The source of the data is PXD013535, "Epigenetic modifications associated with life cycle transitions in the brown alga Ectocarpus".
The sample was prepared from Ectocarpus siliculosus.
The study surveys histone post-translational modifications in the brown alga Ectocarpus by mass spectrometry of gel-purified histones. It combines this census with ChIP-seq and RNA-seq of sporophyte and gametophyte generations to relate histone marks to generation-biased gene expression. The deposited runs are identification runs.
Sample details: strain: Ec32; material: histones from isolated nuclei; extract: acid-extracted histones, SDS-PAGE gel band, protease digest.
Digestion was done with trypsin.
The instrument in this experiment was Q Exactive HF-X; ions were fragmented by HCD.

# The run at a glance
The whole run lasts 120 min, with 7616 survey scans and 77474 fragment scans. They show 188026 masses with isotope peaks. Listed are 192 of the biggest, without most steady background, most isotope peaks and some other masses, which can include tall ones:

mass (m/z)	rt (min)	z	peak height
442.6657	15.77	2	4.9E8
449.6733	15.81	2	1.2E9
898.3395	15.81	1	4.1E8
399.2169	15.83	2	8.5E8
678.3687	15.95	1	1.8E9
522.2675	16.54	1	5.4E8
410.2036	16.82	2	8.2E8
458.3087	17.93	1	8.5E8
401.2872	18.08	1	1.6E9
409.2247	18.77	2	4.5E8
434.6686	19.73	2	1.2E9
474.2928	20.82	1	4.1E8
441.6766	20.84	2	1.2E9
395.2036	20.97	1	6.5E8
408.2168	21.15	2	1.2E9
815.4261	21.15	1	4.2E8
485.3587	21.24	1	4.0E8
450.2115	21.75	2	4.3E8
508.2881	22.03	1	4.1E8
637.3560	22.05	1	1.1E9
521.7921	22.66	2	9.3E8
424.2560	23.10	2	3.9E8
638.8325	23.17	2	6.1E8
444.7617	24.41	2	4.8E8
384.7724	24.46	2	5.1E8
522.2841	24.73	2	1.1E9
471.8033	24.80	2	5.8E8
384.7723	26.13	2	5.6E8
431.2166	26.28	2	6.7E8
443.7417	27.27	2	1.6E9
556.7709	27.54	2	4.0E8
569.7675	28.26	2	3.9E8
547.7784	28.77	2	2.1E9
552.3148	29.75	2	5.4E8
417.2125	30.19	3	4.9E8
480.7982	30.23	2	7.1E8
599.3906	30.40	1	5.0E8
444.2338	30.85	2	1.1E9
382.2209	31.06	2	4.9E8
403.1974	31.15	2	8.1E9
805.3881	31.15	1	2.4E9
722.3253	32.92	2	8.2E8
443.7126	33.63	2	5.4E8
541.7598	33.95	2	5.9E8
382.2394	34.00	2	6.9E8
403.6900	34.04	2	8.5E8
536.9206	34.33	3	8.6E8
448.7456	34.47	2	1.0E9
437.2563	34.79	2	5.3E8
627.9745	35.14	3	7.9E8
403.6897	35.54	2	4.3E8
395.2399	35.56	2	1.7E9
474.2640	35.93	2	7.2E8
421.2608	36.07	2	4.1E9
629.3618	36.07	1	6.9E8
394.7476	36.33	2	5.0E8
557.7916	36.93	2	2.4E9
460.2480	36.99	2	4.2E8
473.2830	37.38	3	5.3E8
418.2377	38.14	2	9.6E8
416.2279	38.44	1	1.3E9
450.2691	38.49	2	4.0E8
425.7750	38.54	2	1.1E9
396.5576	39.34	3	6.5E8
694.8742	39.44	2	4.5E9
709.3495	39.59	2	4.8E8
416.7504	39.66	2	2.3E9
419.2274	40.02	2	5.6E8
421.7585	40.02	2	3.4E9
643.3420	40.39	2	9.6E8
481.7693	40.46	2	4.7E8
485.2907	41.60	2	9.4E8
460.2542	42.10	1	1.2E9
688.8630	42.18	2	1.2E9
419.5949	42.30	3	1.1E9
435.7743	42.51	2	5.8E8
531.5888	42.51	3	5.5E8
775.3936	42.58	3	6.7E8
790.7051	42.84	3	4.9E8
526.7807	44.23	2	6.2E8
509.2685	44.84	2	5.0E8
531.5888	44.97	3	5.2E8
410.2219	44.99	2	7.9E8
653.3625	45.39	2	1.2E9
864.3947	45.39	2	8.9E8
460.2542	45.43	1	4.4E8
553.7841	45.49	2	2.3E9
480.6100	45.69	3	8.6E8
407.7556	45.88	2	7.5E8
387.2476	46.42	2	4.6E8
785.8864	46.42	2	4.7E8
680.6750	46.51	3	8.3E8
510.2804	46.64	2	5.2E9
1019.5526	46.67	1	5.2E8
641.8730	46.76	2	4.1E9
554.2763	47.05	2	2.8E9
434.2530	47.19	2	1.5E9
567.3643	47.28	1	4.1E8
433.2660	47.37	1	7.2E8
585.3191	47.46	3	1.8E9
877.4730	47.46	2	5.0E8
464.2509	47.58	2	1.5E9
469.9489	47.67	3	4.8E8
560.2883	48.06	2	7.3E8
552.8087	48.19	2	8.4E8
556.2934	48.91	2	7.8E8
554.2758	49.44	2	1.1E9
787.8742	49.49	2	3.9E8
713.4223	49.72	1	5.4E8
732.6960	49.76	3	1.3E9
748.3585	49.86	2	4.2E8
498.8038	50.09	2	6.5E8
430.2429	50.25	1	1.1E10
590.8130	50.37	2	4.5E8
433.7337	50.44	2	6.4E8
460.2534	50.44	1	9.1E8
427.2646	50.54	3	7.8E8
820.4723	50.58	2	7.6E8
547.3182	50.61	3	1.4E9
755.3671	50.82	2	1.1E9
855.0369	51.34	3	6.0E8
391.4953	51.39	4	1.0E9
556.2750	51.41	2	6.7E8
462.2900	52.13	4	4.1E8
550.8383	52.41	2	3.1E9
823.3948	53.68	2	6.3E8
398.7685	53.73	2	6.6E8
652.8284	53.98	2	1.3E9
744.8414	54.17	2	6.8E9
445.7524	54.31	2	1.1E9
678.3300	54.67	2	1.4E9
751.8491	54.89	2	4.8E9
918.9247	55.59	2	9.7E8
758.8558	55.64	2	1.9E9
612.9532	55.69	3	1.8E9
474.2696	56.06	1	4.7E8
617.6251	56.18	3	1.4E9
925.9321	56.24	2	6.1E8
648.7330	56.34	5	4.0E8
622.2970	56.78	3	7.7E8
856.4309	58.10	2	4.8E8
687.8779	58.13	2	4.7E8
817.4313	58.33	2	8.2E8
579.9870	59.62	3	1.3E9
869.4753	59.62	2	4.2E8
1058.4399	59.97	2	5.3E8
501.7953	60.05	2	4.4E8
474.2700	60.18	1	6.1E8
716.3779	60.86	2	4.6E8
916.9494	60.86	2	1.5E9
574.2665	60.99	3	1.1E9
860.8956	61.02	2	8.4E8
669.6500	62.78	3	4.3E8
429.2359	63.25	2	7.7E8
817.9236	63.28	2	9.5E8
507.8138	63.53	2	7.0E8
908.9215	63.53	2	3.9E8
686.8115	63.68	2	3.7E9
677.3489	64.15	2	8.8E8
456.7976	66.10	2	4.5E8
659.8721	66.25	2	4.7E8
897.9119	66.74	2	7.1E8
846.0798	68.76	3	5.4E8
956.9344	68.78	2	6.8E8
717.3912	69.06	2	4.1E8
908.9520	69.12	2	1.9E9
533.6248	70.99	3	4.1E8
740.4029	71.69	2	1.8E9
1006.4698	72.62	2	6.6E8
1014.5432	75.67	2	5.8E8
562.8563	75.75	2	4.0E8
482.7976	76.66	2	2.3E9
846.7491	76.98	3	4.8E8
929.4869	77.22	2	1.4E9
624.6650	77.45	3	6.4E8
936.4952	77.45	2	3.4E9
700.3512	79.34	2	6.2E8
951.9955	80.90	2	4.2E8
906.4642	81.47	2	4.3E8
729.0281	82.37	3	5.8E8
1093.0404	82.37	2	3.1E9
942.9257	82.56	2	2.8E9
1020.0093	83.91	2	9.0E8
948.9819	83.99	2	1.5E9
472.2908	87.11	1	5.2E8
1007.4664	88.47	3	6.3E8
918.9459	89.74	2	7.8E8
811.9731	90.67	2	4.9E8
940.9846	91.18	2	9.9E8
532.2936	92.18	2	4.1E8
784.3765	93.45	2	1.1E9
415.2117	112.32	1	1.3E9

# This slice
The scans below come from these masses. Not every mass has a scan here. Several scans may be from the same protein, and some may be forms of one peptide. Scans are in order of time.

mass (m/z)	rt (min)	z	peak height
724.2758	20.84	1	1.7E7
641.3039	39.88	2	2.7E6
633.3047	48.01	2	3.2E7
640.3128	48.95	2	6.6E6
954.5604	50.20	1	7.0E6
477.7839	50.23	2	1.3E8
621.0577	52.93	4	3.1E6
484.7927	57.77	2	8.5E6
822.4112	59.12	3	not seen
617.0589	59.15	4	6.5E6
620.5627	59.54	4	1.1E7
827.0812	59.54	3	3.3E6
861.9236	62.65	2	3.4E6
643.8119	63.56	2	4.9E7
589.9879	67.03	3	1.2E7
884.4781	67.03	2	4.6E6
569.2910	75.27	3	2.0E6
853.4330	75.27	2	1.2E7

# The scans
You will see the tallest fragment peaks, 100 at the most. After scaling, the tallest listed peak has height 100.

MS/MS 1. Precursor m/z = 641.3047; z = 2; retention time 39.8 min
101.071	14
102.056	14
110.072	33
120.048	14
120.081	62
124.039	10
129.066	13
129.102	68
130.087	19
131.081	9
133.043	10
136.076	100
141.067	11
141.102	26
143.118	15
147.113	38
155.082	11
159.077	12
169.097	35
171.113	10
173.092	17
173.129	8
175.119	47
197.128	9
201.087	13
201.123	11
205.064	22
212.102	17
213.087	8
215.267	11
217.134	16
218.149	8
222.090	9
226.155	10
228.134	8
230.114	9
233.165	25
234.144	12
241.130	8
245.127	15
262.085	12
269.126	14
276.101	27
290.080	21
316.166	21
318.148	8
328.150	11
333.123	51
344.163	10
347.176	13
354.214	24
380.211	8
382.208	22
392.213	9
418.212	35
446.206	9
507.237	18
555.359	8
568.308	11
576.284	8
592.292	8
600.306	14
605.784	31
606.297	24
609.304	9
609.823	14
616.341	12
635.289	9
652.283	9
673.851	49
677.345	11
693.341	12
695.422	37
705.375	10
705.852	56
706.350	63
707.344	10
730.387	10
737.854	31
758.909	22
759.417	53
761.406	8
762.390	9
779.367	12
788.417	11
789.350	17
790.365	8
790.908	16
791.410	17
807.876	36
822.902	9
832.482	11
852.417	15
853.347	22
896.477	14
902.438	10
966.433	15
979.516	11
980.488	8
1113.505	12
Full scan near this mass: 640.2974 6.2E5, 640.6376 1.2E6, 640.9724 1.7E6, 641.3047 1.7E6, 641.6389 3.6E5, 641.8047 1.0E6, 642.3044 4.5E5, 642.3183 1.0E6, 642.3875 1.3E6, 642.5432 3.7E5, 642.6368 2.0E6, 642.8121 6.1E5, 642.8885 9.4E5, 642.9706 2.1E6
Top hit: APFIM[Oxidation]AQEC[Carbamidomethyl]AK (99%)
Explained peaks:
m/z 101.071: Q immonium
m/z 102.056: E immonium
m/z 120.081: F immonium
m/z 129.102: y1-H2O
m/z 130.087: y1-NH3
m/z 133.043: C(cam) immonium
m/z 141.102: a2
m/z 147.113: y1
m/z 169.097: b2
m/z 201.123: y2-NH3
m/z 218.149: y2
m/z 316.166: b3
m/z 318.148: y5++
m/z 576.284: b5
m/z 605.784: y10++
m/z 609.304: prec-CH4SO++
m/z 635.289: y5
m/z 853.347: y7
m/z 902.438: y8-CH4SO
m/z 966.433: y8
m/z 1113.505: y9

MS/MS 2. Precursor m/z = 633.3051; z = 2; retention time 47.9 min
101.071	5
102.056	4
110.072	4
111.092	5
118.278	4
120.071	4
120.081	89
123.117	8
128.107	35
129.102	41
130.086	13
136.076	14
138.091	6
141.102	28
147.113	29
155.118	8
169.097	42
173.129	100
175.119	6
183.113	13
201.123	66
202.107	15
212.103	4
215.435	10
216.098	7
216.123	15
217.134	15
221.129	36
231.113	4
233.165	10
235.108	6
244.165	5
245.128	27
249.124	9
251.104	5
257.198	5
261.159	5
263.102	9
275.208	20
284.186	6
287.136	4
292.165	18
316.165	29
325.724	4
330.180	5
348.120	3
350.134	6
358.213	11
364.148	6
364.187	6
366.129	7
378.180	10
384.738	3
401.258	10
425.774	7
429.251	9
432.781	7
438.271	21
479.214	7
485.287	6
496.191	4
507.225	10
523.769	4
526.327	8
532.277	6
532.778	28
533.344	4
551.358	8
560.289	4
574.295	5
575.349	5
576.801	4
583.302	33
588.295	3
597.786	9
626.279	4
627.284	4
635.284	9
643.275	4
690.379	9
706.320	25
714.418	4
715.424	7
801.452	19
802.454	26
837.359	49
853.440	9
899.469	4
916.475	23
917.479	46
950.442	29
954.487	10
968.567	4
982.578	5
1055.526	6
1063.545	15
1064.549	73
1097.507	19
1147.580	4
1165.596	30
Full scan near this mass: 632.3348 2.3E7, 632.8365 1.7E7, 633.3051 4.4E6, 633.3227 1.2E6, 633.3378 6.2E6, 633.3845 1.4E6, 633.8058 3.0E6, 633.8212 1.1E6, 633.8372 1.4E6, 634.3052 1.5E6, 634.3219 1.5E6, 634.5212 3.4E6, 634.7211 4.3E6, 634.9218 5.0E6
Against scan 1, this peptide measures about 16.00 Da lighter. Recurring here: scan 1's b2, b3, y1 and y5. Moved by the same mass, divided by the ion's charge: scan 1's b5 to 560.289, y7 to 837.359, y8 to 950.442, y9 to 1097.507, y10++ to 597.786.
Top hit: APFIMAQEC[Carbamidomethyl]AK (99%)
Explained peaks:
m/z 101.071: Q immonium
m/z 102.056: E immonium
m/z 120.081: F immonium
m/z 129.102: y1-H2O
m/z 130.086: y1-NH3
m/z 141.102: a2
m/z 147.113: y1
m/z 169.097: b2
m/z 201.123: y2-NH3
m/z 316.165: b3
m/z 358.213: int. PFI
m/z 378.180: y3
m/z 401.258: a4
m/z 429.251: b4
m/z 507.225: y4
m/z 560.289: b5
m/z 597.786: y10++
m/z 635.284: y5
m/z 706.320: y6
m/z 837.359: y7
m/z 950.442: y8
m/z 1097.507: y9
Likely also present: VTFDSYLYKK, charge 2, m/z 632.33; its peaks: y2 275.208, y3 438.271, y4 551.358, y5 714.418, y6 801.452, y7 916.475, y8 1063.545

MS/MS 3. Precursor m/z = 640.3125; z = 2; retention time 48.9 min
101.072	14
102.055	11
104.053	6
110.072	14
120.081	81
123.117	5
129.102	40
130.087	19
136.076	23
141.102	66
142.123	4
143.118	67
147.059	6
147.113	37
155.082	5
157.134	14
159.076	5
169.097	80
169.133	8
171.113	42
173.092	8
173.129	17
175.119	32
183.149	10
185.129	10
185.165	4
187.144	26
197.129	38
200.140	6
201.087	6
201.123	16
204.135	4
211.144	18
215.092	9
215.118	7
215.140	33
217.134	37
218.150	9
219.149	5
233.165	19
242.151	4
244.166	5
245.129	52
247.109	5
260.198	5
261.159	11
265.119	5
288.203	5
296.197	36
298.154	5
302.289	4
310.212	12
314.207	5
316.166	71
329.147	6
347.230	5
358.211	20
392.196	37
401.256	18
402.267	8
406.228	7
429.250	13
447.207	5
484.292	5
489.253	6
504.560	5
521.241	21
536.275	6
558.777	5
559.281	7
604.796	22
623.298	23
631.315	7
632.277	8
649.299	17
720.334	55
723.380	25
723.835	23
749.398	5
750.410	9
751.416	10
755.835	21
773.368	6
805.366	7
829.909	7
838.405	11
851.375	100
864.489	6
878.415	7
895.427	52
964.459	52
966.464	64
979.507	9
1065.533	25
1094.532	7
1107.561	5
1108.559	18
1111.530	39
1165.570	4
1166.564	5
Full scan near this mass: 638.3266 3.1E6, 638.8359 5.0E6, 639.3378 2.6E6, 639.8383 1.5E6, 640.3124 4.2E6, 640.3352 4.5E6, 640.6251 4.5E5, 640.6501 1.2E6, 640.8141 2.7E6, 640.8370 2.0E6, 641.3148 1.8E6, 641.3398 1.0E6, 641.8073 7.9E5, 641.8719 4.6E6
Against scan 2, this peptide measures about 14.01 Da heavier. The peaks in common include scan 2's b2, b3, b4 and y1. Moved by the same mass: scan 2's y3 to 392.196, y4 to 521.241, y5 to 649.299, y6 to 720.334, y7 to 851.375.
Top hit: APFIMAQEC[Propionamide]AK (90%)
Explained peaks:
m/z 101.072: Q immonium
m/z 102.055: E immonium
m/z 104.053: M immonium
m/z 120.081: F immonium
m/z 129.102: y1-H2O
m/z 130.087: y1-NH3
m/z 141.102: a2
m/z 147.113: y1
m/z 169.097: b2
m/z 200.140: y2-H2O
m/z 201.123: y2-NH3
m/z 218.150: y2
m/z 298.154: b3-H2O
m/z 316.166: b3
m/z 329.147: int. AQE
m/z 358.211: int. PFI
m/z 392.196: y3
m/z 401.256: a4
m/z 429.250: b4
m/z 489.253: int. PFIM
m/z 521.241: y4
m/z 604.796: y10++
m/z 632.277: y5-NH3
m/z 649.299: y5
m/z 720.334: y6
m/z 851.375: y7
m/z 964.459: y8
m/z 1111.530: y9

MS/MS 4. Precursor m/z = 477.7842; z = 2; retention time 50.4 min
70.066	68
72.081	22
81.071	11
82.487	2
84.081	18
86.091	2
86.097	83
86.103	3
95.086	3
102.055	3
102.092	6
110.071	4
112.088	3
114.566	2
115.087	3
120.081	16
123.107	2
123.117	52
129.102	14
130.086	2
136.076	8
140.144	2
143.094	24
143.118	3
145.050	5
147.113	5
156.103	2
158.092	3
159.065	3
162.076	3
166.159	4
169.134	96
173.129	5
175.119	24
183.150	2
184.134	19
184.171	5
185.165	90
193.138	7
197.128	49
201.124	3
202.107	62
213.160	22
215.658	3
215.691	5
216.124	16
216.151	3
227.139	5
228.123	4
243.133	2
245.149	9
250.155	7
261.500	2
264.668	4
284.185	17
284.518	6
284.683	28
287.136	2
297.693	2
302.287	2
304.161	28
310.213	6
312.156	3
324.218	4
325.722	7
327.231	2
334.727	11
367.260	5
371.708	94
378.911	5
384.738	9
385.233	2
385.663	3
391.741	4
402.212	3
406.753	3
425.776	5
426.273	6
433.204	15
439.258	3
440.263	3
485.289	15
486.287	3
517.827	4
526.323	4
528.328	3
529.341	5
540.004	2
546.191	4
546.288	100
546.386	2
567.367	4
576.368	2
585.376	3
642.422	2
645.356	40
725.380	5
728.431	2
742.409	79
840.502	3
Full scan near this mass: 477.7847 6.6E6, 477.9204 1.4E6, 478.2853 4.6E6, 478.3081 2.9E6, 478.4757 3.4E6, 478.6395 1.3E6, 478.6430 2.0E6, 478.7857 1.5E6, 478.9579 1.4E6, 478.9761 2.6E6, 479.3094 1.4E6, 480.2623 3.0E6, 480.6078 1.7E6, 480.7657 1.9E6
Top hit: LVPVLEER (95%)
Explained peaks:
m/z 70.066: P immonium
m/z 72.081: V immonium
m/z 86.097: L/I immonium
m/z 102.055: E immonium
m/z 112.088: R-NH3 immonium
m/z 158.092: y1-NH3
m/z 169.134: int. VP-CO
m/z 175.119: y1
m/z 185.165: a2
m/z 197.128: int. VP
m/z 213.160: b2
m/z 243.133: int. LE
m/z 287.136: y2-NH3
m/z 304.161: y2
m/z 310.213: b3
m/z 371.708: y6++
m/z 433.204: y3
m/z 439.258: int. PVLE
m/z 546.288: y4
m/z 645.356: y5
m/z 725.380: y6-NH3
m/z 742.409: y6

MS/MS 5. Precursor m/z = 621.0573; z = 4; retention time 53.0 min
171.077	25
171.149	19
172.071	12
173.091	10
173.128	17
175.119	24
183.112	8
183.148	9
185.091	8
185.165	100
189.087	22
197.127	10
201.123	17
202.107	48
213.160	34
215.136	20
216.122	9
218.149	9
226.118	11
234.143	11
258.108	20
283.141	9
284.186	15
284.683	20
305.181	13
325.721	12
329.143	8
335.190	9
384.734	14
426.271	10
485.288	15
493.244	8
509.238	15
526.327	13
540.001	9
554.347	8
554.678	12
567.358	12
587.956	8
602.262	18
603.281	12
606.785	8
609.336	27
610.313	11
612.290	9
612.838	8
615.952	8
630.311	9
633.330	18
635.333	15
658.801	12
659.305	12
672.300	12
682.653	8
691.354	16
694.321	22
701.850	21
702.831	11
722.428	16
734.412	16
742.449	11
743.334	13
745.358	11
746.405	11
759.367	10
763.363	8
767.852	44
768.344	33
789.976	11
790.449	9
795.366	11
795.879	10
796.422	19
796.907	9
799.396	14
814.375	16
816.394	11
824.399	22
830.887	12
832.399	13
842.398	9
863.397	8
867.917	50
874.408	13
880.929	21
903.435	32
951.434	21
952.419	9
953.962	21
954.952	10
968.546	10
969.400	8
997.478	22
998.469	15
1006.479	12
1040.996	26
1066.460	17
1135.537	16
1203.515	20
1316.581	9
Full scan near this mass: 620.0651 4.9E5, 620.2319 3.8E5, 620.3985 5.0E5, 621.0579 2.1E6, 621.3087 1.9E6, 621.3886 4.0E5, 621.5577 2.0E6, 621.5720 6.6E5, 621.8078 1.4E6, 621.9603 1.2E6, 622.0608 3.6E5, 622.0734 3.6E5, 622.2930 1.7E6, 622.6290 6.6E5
Top hit: IVSTSSTASLFALHDHAAYC[Propionamide]TSK (75%)
Explained peaks:
m/z 185.165: a2
m/z 213.160: b2
m/z 234.143: y2
m/z 335.190: y3
m/z 509.238: y4
m/z 602.262: y10++
m/z 658.801: y11++
m/z 659.305: y11++ M+1
m/z 672.300: y5
m/z 694.321: y12++
m/z 743.334: y6
m/z 767.852: y13++
m/z 814.375: y7
m/z 816.394: b9-H2O
m/z 824.399: y14++
m/z 867.917: y15++
m/z 903.435: y16++
m/z 951.434: y8
m/z 953.962: y17++
m/z 997.478: y18++
m/z 1040.996: y19++
m/z 1066.460: y9
m/z 1203.515: y10
m/z 1316.581: y11

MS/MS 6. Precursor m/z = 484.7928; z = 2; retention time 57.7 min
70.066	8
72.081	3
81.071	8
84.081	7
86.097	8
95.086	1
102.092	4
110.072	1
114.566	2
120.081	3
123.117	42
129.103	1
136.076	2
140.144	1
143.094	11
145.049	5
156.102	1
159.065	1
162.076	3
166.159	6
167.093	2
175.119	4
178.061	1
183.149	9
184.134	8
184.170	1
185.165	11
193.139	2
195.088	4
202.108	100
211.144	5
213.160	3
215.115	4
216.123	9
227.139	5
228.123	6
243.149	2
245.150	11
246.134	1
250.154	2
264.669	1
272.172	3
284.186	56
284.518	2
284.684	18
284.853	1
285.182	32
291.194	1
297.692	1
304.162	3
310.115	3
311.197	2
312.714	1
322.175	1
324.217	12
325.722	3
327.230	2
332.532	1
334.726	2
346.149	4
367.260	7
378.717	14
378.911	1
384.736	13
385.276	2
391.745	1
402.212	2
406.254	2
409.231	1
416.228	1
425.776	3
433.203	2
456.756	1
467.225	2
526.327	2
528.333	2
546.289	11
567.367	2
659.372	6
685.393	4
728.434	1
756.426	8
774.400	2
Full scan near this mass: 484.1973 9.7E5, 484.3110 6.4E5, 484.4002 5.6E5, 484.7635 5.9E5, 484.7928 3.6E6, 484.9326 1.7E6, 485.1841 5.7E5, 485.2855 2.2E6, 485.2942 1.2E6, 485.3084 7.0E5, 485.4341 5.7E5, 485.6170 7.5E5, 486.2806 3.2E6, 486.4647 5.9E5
Top hit: LVPLLEER (90%)
Explained peaks:
m/z 70.066: P immonium
m/z 72.081: V immonium
m/z 86.097: L/I immonium
m/z 175.119: y1
m/z 185.165: a2
m/z 213.160: b2
m/z 304.162: y2
m/z 378.717: y6++
m/z 433.203: y3
m/z 546.289: y4
m/z 659.372: y5
m/z 756.426: y6

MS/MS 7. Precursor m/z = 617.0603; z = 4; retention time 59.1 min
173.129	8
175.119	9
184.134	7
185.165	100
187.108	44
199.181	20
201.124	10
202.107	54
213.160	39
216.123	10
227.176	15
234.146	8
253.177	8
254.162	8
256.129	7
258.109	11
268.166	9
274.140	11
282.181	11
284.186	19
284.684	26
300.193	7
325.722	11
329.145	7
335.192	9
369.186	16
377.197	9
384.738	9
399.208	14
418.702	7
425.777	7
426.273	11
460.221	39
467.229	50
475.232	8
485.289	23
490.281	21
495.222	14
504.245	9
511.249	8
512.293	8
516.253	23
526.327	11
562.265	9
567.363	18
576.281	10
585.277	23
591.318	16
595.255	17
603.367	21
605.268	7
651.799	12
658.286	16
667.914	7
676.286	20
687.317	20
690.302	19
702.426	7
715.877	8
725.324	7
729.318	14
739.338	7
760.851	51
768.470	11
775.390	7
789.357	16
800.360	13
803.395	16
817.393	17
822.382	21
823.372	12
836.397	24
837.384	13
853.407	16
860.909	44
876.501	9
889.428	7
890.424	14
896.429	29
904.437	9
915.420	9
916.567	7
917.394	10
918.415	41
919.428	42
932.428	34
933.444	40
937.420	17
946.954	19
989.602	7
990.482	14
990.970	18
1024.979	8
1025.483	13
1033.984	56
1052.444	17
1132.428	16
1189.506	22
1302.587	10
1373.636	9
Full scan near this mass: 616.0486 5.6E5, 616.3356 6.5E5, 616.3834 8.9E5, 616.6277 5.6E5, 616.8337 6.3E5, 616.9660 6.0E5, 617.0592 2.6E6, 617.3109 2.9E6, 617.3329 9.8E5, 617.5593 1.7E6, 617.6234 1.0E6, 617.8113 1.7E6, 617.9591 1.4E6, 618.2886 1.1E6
Top hit: IVSVSSTASLFALHDHAAYC[Carbamidomethyl]TSK (99%)
Explained peaks:
m/z 185.165: a2
m/z 213.160: b2
m/z 234.146: y2
m/z 256.129: int. SVS-H2O
m/z 274.140: int. SVS
m/z 282.181: b3-H2O
m/z 300.193: b3
m/z 335.192: y3
m/z 495.222: y4
m/z 595.255: y10++
m/z 651.799: y11++
m/z 658.286: y5
m/z 687.317: y12++
m/z 729.318: y6
m/z 760.851: y13++
m/z 800.360: y7
m/z 817.393: y14++
m/z 860.909: y15++
m/z 896.429: y16++
m/z 937.420: y8
m/z 946.954: y17++
m/z 1024.979: y19-H2O++
m/z 1025.483: y19-H2O++ M+1
m/z 1033.984: y19++
m/z 1052.444: y9
m/z 1189.506: y10
m/z 1302.587: y11
m/z 1373.636: y12

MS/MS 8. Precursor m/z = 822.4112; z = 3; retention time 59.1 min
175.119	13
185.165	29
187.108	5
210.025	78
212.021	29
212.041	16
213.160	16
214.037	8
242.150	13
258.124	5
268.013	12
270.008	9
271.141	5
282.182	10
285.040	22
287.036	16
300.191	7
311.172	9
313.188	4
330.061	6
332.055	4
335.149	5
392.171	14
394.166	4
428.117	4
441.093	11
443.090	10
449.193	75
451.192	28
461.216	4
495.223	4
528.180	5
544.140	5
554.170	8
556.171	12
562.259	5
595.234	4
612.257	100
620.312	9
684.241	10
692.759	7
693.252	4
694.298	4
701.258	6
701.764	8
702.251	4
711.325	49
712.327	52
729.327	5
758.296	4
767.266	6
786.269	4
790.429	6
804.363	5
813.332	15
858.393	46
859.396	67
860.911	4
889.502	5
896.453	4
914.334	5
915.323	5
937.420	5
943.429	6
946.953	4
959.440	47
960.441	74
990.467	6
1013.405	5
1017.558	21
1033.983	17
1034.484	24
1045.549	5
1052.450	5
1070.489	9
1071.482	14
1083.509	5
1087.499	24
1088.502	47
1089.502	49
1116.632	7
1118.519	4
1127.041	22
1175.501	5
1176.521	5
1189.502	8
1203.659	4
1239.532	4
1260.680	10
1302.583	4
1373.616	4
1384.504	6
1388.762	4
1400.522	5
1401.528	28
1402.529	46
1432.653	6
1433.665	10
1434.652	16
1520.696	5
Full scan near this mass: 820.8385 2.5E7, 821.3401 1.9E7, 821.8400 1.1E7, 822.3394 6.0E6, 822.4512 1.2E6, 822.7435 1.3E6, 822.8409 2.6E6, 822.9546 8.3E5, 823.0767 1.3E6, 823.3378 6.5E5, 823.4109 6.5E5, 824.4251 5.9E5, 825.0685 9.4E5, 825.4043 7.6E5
The same neutral mass as scan 7, in a different charge state and at about the same time. Recurring here: that scan's y8, y9, y10, y11, y12, y15++, y17++ and y19++.
Top hit: IVSVSSTASLFALHDHAAYC[Carbamidomethyl]TSK (99%)
Explained peaks:
m/z 185.165: a2
m/z 213.160: b2
m/z 282.182: b3-H2O
m/z 300.191: b3
m/z 392.171: y7-NH3++
m/z 495.223: y4
m/z 729.327: y6
m/z 860.911: y15++
m/z 937.420: y8
m/z 946.953: y17++
m/z 990.467: y18++
m/z 1033.983: y19++
m/z 1034.484: y19++ M+1
m/z 1052.450: y9
m/z 1083.509: y20++
m/z 1118.519: y21-NH3++
m/z 1127.041: y21++
m/z 1189.502: y10
m/z 1302.583: y11
m/z 1373.616: y12
m/z 1520.696: y13

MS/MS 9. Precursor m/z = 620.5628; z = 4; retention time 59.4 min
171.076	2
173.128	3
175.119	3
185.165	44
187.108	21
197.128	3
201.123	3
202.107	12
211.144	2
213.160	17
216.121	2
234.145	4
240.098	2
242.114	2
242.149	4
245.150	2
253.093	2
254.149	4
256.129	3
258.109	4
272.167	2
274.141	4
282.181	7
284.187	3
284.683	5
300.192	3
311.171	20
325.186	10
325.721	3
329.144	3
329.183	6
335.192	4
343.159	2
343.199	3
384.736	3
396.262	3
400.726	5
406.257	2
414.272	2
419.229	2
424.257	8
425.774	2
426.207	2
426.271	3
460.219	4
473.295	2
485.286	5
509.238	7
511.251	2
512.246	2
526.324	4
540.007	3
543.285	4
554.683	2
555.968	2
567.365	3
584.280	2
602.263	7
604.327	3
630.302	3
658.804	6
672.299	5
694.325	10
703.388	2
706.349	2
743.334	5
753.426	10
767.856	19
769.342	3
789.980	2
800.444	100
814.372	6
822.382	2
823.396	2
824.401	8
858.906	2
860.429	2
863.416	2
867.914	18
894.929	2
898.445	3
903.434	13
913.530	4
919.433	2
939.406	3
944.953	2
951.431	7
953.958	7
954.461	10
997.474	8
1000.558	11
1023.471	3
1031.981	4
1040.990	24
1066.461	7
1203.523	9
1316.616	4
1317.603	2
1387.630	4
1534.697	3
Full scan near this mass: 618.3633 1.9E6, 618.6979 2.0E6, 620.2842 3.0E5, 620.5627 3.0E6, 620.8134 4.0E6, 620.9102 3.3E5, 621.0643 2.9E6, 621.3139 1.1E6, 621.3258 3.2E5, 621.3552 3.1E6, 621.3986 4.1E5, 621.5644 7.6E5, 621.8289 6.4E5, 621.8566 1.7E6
Against scan 7, this peptide measures about 14.01 Da heavier. Shared peaks include that scan's b2, b3, y2 and y3. Shifted by that mass: that scan's y4 to 509.238, y5 to 672.299, y6 to 743.334, y7 to 814.372, y8 to 951.431.
Top hit: IVSVSSTASLFALHDHAAYC[Propionamide]TSK (90%)
Explained peaks:
m/z 173.128: int. SL-CO
m/z 185.165: a2
m/z 187.108: int. VS
m/z 201.123: int. SL
m/z 213.160: b2
m/z 234.145: y2
m/z 253.093: int. HD
m/z 256.129: int. SVS-H2O
m/z 274.141: int. SVS
m/z 282.181: b3-H2O
m/z 300.192: b3
m/z 335.192: y3
m/z 419.229: int. ASLF
m/z 509.238: y4
m/z 512.246: y13+++
m/z 602.263: y10++
m/z 658.804: y11++
m/z 672.299: y5
m/z 694.325: y12++
m/z 743.334: y6
m/z 767.856: y13++
m/z 814.372: y7
m/z 824.401: y14++
m/z 858.906: y15-H2O++
m/z 867.914: y15++
m/z 894.929: y16-NH3++
m/z 903.434: y16++
m/z 944.953: y17-H2O++
m/z 951.431: y8
m/z 953.958: y17++
m/z 954.461: y17++ M+1
m/z 997.474: y18++
m/z 1031.981: y19-H2O++
m/z 1040.990: y19++
m/z 1066.461: y9
m/z 1203.523: y10
m/z 1316.616: y11
m/z 1387.630: y12
m/z 1534.697: y13

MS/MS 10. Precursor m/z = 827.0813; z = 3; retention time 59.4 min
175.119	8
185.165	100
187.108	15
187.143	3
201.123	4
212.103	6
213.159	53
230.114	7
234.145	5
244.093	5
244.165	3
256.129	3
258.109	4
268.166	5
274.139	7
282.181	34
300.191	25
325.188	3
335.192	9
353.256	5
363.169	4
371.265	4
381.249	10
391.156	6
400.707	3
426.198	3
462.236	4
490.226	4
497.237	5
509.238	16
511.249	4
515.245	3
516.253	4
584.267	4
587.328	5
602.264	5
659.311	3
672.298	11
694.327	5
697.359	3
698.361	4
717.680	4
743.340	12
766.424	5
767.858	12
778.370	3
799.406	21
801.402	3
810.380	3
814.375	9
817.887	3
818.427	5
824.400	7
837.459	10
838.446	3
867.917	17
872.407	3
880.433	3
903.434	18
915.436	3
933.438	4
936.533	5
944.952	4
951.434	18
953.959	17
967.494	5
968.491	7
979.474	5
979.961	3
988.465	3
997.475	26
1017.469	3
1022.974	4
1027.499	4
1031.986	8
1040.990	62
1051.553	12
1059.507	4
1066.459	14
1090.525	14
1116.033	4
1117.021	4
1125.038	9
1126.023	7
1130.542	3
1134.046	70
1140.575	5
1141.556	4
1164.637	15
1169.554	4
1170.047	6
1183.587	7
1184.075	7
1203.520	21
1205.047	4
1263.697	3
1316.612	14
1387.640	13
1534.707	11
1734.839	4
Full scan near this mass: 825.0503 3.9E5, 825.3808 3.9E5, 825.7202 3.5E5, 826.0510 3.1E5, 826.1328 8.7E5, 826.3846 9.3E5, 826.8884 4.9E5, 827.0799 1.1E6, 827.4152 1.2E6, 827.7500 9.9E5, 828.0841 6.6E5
The same neutral mass as scan 9, at another charge and at about the same time. Shared peaks include scan 9's y13, y13++, y14++, y15++, y16++, y17++, y18++ and y19++.
Top hit: IVSVSSTASLFALHDHAAYC[Propionamide]TSK (90%)
Explained peaks:
m/z 185.165: a2
m/z 187.108: int. VS
m/z 201.123: int. SL
m/z 213.159: b2
m/z 234.145: y2
m/z 256.129: int. SVS-H2O
m/z 274.139: int. SVS
m/z 282.181: b3-H2O
m/z 300.191: b3
m/z 335.192: y3
m/z 363.169: y6-H2O++
m/z 381.249: b4-H2O
m/z 509.238: y4
m/z 602.264: y10++
m/z 672.298: y5
m/z 694.327: y12++
m/z 743.340: y6
m/z 767.858: y13++
m/z 814.375: y7
m/z 824.400: y14++
m/z 867.917: y15++
m/z 903.434: y16++
m/z 944.952: y17-H2O++
m/z 951.434: y8
m/z 953.959: y17++
m/z 988.465: y18-H2O++
m/z 997.475: y18++
m/z 1031.986: y19-H2O++
m/z 1040.990: y19++
m/z 1066.459: y9
m/z 1090.525: y20++
m/z 1125.038: y21-H2O++
m/z 1134.046: y21++
m/z 1203.520: y10
m/z 1316.612: y11
m/z 1387.640: y12
m/z 1534.707: y13
m/z 1734.839: y15

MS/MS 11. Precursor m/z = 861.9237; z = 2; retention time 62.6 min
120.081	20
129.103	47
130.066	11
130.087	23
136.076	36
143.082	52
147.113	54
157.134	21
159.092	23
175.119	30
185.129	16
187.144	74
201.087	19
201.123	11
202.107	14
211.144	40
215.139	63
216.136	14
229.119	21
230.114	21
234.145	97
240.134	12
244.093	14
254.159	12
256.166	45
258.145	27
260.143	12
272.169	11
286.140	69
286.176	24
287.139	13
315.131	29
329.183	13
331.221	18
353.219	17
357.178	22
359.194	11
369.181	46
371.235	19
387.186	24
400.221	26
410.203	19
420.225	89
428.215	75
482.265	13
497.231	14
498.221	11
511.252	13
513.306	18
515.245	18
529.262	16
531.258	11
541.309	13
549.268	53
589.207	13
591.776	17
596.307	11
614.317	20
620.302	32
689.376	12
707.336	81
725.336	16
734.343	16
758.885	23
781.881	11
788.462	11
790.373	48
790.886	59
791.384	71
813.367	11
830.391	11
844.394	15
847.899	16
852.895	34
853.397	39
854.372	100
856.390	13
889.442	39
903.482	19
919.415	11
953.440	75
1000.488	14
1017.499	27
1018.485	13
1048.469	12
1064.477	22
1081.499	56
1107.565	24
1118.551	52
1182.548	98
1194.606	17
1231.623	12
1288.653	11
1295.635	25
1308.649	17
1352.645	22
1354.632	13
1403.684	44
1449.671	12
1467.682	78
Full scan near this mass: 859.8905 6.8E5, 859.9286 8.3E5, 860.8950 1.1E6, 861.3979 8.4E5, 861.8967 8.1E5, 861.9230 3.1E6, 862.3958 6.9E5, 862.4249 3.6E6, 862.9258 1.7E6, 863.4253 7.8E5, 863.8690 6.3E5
Top hit: AAIN[Deamidated]GLTQVM[Oxidation]SAEWSK (99%)
Explained peaks:
m/z 129.103: y1-H2O
m/z 130.087: y1-NH3
m/z 143.082: b2
m/z 147.113: y1
m/z 157.134: int. AI-CO
m/z 159.092: W immonium
m/z 185.129: int. AI
m/z 187.144: int. LT-CO
m/z 201.087: int. AE
m/z 201.123: int. IN[Deamidated]-CO
m/z 215.139: int. LT
m/z 216.136: y2-H2O
m/z 229.119: int. IN[Deamidated]
m/z 230.114: int. TQ
m/z 234.145: y2
m/z 256.166: b3
m/z 286.140: int. IN[Deamidated]G
m/z 329.183: int. TQV
m/z 357.178: int. AIN[Deamidated]G
m/z 387.186: int. N[Deamidated]GLT
m/z 400.221: a5
m/z 410.203: b5-H2O
m/z 420.225: y3
m/z 428.215: b5
m/z 531.258: y4-H2O
m/z 549.268: y4
m/z 591.776: y10++
m/z 620.302: y5
m/z 707.336: y6
m/z 725.336: y13-H2O++
m/z 734.343: y13++
m/z 758.885: y14-CH4SO++
m/z 781.881: y14-H2O++
m/z 790.373: y7-CH4SO
m/z 790.886: y14++
m/z 791.384: y14++ M+1
m/z 854.372: y7
m/z 889.442: y8-CH4SO
m/z 953.440: y8
m/z 1017.499: y9-CH4SO
m/z 1064.477: y9-NH3
m/z 1081.499: y9
m/z 1118.551: y10-CH4SO
m/z 1182.548: y10
m/z 1288.653: y12-CH4SO
m/z 1295.635: y11
m/z 1352.645: y12
m/z 1403.684: y13-CH4SO
m/z 1449.671: y13-H2O
m/z 1467.682: y13

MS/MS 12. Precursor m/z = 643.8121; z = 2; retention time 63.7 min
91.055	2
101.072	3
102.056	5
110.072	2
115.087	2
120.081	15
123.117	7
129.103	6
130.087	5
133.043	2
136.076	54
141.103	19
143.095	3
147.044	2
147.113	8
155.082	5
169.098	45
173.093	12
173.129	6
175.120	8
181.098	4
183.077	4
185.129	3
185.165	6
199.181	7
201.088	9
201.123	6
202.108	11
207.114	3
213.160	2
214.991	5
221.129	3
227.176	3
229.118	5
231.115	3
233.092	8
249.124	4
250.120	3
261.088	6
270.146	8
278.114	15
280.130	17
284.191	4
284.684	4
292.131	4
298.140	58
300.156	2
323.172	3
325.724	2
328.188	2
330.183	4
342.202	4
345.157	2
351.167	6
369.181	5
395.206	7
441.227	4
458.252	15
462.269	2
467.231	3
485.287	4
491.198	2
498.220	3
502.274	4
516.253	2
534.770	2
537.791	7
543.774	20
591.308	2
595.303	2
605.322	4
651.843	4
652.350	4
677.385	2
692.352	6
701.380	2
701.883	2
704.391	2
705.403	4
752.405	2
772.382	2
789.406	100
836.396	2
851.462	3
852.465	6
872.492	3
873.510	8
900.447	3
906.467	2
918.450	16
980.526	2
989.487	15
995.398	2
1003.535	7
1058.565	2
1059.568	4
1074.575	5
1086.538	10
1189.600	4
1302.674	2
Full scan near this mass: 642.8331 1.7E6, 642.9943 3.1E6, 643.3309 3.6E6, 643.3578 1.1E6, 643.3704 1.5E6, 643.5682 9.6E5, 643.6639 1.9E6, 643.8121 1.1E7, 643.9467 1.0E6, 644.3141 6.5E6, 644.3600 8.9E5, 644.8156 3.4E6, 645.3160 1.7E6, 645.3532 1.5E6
Top hit: EAPAEPSFPWR (99%)
Explained peaks:
m/z 102.056: a1
m/z 120.081: F immonium
m/z 141.103: int. AP-CO
m/z 169.098: int. AP
m/z 173.093: a2
m/z 175.120: y1
m/z 183.077: b2-H2O
m/z 201.088: b2
m/z 270.146: a3
m/z 280.130: b3-H2O
m/z 298.140: b3
m/z 351.167: b4-H2O
m/z 369.181: b4
m/z 395.206: y6++
m/z 441.227: y3-NH3
m/z 458.252: y3
m/z 498.220: b5
m/z 534.770: y9-H2O++
m/z 543.774: y9++
m/z 605.322: y4
m/z 692.352: y5
m/z 772.382: y6-NH3
m/z 789.406: y6
m/z 900.447: y7-H2O
m/z 918.450: y7
m/z 989.487: y8
m/z 1086.538: y9
Likely also present: AAYQFLESSLR, charge 2, m/z 642.83; its peaks: y4 462.269, y5 591.308, y6 704.391, y7 851.462

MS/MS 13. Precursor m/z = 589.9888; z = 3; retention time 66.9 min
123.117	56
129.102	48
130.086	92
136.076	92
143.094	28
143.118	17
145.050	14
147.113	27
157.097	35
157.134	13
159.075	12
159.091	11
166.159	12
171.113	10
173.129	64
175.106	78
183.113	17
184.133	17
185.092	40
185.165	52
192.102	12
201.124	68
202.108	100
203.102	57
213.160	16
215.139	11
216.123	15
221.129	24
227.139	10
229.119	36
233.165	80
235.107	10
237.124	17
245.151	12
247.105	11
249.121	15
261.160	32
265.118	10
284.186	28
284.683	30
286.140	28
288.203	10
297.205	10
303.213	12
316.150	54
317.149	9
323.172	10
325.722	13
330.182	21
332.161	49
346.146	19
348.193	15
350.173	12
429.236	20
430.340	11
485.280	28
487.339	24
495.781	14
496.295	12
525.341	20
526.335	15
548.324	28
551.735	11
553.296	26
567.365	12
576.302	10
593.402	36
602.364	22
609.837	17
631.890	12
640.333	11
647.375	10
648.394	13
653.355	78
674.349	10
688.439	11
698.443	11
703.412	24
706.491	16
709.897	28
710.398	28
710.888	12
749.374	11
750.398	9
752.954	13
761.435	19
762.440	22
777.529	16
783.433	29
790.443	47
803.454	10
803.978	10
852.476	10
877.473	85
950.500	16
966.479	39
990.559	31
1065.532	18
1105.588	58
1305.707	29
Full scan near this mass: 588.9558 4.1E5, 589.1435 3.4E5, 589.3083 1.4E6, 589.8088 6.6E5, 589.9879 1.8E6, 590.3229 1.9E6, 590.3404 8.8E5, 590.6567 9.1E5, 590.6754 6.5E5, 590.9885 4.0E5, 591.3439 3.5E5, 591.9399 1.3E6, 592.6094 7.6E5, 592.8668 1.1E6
Top hit: TTFISIDLSSTDAIRK (99%)
Explained peaks:
m/z 129.102: y1-H2O
m/z 130.086: y1-NH3
m/z 147.113: y1
m/z 175.106: a2
m/z 185.092: b2-H2O
m/z 203.102: b2
m/z 303.213: y2
m/z 316.150: int. SID
m/z 330.182: int. FIS-H2O
m/z 332.161: b3-H2O
m/z 348.193: int. FIS
m/z 350.173: b3
m/z 429.236: int. ISID
m/z 487.339: y4
m/z 495.781: y9++
m/z 553.296: y10++
m/z 602.364: y5
m/z 609.837: y11++
m/z 653.355: y12++
m/z 703.412: y6
m/z 709.897: y13++
m/z 710.398: y13++ M+1
m/z 783.433: y14++
m/z 790.443: y7
m/z 877.473: y8
m/z 990.559: y9
m/z 1105.588: y10
m/z 1305.707: y12

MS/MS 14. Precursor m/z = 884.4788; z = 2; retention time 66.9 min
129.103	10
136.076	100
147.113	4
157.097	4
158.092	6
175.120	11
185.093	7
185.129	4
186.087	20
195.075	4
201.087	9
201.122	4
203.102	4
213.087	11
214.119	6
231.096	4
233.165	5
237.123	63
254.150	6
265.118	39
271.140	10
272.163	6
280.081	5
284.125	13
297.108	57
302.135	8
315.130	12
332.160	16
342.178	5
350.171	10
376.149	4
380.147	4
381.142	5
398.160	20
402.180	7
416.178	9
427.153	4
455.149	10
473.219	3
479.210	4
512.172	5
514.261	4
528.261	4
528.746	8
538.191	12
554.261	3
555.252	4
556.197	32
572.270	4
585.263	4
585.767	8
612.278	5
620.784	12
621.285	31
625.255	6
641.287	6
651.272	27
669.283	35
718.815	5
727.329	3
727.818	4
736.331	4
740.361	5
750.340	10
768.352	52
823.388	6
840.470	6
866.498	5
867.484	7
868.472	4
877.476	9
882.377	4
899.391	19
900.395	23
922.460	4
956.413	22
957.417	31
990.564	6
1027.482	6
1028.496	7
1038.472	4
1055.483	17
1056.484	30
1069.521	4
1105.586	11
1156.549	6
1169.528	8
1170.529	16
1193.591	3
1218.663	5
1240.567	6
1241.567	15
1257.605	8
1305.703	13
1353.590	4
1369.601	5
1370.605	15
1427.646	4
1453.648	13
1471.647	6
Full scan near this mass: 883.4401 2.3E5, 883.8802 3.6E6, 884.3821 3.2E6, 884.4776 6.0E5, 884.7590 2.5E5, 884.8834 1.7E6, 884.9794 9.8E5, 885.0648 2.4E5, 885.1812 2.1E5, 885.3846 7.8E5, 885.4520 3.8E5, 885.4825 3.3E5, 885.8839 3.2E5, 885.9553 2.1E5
Same neutral mass as scan 13, at another charge and at about the same time. Shared peaks include scan 13's b2, b3, y1, y8, y9, y10 and y12.
Top hit: TTFISIDLSSTDAIRK (90%)
Explained peaks:
m/z 129.103: y1-H2O
m/z 147.113: y1
m/z 185.093: b2-H2O
m/z 203.102: b2
m/z 332.160: b3-H2O
m/z 350.171: b3
m/z 877.476: y8
m/z 990.564: y9
m/z 1105.586: y10
m/z 1218.663: y11
m/z 1305.703: y12

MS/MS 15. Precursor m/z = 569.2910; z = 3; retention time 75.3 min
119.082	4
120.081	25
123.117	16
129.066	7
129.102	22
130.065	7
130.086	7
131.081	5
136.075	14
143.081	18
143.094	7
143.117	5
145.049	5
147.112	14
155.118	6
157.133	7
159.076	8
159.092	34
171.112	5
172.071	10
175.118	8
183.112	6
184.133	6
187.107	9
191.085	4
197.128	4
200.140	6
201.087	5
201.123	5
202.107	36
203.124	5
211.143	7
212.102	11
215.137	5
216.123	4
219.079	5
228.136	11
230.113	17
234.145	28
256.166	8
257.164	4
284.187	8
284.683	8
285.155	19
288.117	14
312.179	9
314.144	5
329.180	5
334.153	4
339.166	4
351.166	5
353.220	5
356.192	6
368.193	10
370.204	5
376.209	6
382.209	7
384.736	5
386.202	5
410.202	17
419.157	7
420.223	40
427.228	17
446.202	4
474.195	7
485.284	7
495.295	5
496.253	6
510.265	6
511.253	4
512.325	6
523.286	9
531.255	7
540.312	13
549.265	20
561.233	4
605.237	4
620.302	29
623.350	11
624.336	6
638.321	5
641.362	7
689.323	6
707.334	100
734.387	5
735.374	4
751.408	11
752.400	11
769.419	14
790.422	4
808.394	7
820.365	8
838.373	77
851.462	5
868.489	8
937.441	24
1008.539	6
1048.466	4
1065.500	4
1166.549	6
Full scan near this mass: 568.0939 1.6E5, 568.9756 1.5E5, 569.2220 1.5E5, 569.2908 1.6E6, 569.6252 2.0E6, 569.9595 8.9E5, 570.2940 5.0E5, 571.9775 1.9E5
Against scan 11, this peptide measures about 16.98 Da lighter. Shared peaks include scan 11's b2, b3, y1, y2, y3, y4, y5 and y6.
Top hit: AAINGLTQVMSAEWSK (99%)
Explained peaks:
m/z 129.102: y1-H2O
m/z 130.086: y1-NH3
m/z 131.081: int. SA-CO
m/z 143.081: b2
m/z 143.117: int. GL-CO
m/z 147.112: y1
m/z 159.076: int. SA
m/z 159.092: W immonium
m/z 171.112: int. GL
m/z 172.071: int. NG
m/z 191.085: int. MS-CO
m/z 197.128: int. LT-H2O
m/z 200.140: int. IN-CO
m/z 201.087: int. AE
m/z 212.102: int. TQ-H2O
m/z 215.137: int. LT
m/z 219.079: int. MS
m/z 228.136: int. IN
m/z 230.113: int. TQ
m/z 234.145: y2
m/z 256.166: b3
m/z 285.155: int. ING
m/z 288.117: int. SAE
m/z 329.180: int. TQV
m/z 356.192: int. AING
m/z 370.204: b4
m/z 386.202: int. NGLT
m/z 410.202: b5-NH3
m/z 419.157: int. MSAE
m/z 420.223: y3
m/z 427.228: b5
m/z 446.202: int. QVMS
m/z 474.195: int. SAEW
m/z 523.286: b6-NH3
m/z 531.255: y4-H2O
m/z 540.312: b6
m/z 549.265: y4
m/z 620.302: y5
m/z 623.350: b7-H2O
m/z 624.336: b7-NH3
m/z 641.362: b7
m/z 689.323: y6-H2O
m/z 707.334: y6
m/z 751.408: b8-H2O
m/z 769.419: b8
m/z 820.365: y7-H2O
m/z 838.373: y7
m/z 851.462: b9-NH3
m/z 868.489: b9
m/z 937.441: y8
m/z 1048.466: y9-NH3
m/z 1065.500: y9
m/z 1166.549: y10

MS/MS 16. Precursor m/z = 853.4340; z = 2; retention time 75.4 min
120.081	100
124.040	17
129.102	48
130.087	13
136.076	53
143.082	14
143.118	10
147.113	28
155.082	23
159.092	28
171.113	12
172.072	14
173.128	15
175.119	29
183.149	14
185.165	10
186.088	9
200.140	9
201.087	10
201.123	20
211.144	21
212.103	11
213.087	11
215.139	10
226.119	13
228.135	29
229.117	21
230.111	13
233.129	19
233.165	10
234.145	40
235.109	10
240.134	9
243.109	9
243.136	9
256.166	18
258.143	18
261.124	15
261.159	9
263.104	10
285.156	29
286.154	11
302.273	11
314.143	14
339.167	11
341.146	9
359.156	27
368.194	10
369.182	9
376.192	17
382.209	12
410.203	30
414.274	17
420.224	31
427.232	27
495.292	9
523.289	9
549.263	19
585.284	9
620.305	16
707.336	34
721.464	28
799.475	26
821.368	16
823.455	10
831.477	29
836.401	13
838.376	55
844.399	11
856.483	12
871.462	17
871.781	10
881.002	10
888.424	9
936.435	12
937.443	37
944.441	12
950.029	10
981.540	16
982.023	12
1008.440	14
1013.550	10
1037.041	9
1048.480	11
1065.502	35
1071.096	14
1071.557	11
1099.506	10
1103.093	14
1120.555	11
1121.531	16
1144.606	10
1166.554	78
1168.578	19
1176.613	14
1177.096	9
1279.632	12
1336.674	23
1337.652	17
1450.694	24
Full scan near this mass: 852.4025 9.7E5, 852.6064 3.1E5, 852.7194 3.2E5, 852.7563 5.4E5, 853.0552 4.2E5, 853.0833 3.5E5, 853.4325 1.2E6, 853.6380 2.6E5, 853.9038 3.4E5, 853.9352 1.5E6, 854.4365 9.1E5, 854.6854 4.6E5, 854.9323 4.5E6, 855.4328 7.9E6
Same neutral mass as scan 15, at another charge and at about the same time. Shared peaks include that scan's y3, y4, y5, y6, y7, y8, y9 and y10.
Top hit: AAINGLTQVMSAEWSK (99%)
Explained peaks:
m/z 129.102: y1-H2O
m/z 130.087: y1-NH3
m/z 143.082: b2
m/z 147.113: y1
m/z 159.092: W immonium
m/z 234.145: y2
m/z 256.166: b3
m/z 285.156: int. ING
m/z 410.203: b5-NH3
m/z 420.224: y3
m/z 427.232: b5
m/z 523.289: b6-NH3
m/z 549.263: y4
m/z 620.305: y5
m/z 707.336: y6
m/z 838.376: y7
m/z 937.443: y8
m/z 1048.480: y9-NH3
m/z 1065.502: y9
m/z 1166.554: y10
m/z 1279.632: y11
m/z 1450.694: y13

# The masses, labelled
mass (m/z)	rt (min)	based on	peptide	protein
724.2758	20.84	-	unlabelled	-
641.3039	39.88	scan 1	APFIM[Oxidation]AQEC[Carbamidomethyl]AK	Short-chain dehydrogenase (D7G8H3)
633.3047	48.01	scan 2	APFIMAQEC[Carbamidomethyl]AK	Short-chain dehydrogenase (D7G8H3)
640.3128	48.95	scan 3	APFIMAQEC[Propionamide]AK	Short-chain dehydrogenase (D7G8H3)
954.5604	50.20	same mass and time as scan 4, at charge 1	LVPVLEER	Short-chain dehydrogenase (D7G8H3)
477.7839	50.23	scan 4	LVPVLEER	Short-chain dehydrogenase (D7G8H3)
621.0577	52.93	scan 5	IVSTSSTASLFALHDHAAYC[Propionamide]TSK (uncertain)	a variant or close relative of Short-chain dehydrogenase (D7G8H3), if the peptide is right
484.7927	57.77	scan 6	LVPLLEER	a variant or close relative of Short-chain dehydrogenase (D7G8H3)
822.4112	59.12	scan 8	IVSVSSTASLFALHDHAAYC[Carbamidomethyl]TSK	Short-chain dehydrogenase (D7G8H3)
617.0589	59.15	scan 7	IVSVSSTASLFALHDHAAYC[Carbamidomethyl]TSK	Short-chain dehydrogenase (D7G8H3)
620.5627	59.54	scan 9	IVSVSSTASLFALHDHAAYC[Propionamide]TSK	Short-chain dehydrogenase (D7G8H3)
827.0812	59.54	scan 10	IVSVSSTASLFALHDHAAYC[Propionamide]TSK	Short-chain dehydrogenase (D7G8H3)
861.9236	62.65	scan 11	AAIN[Deamidated]GLTQVM[Oxidation]SAEWSK	Short-chain dehydrogenase (D7G8H3)
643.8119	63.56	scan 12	EAPAEPSFPWR	Short-chain dehydrogenase (D7G8H3)
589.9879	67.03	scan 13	TTFISIDLSSTDAIRK	Short-chain dehydrogenase (D7G8H3)
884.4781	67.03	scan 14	TTFISIDLSSTDAIRK	Short-chain dehydrogenase (D7G8H3)
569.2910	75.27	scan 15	AAINGLTQVMSAEWSK	Short-chain dehydrogenase (D7G8H3)
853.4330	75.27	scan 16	AAINGLTQVMSAEWSK	Short-chain dehydrogenase (D7G8H3)

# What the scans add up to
- Scans 1, 2, 3, 4, 6, 7, 8, 9, 10, 11, 12, 13, 14, 15 and 16: 7 peptides of Short-chain dehydrogenase (Esi_0089_0063, D7G8H3) or of its close relatives. Scan 5 may belong here too.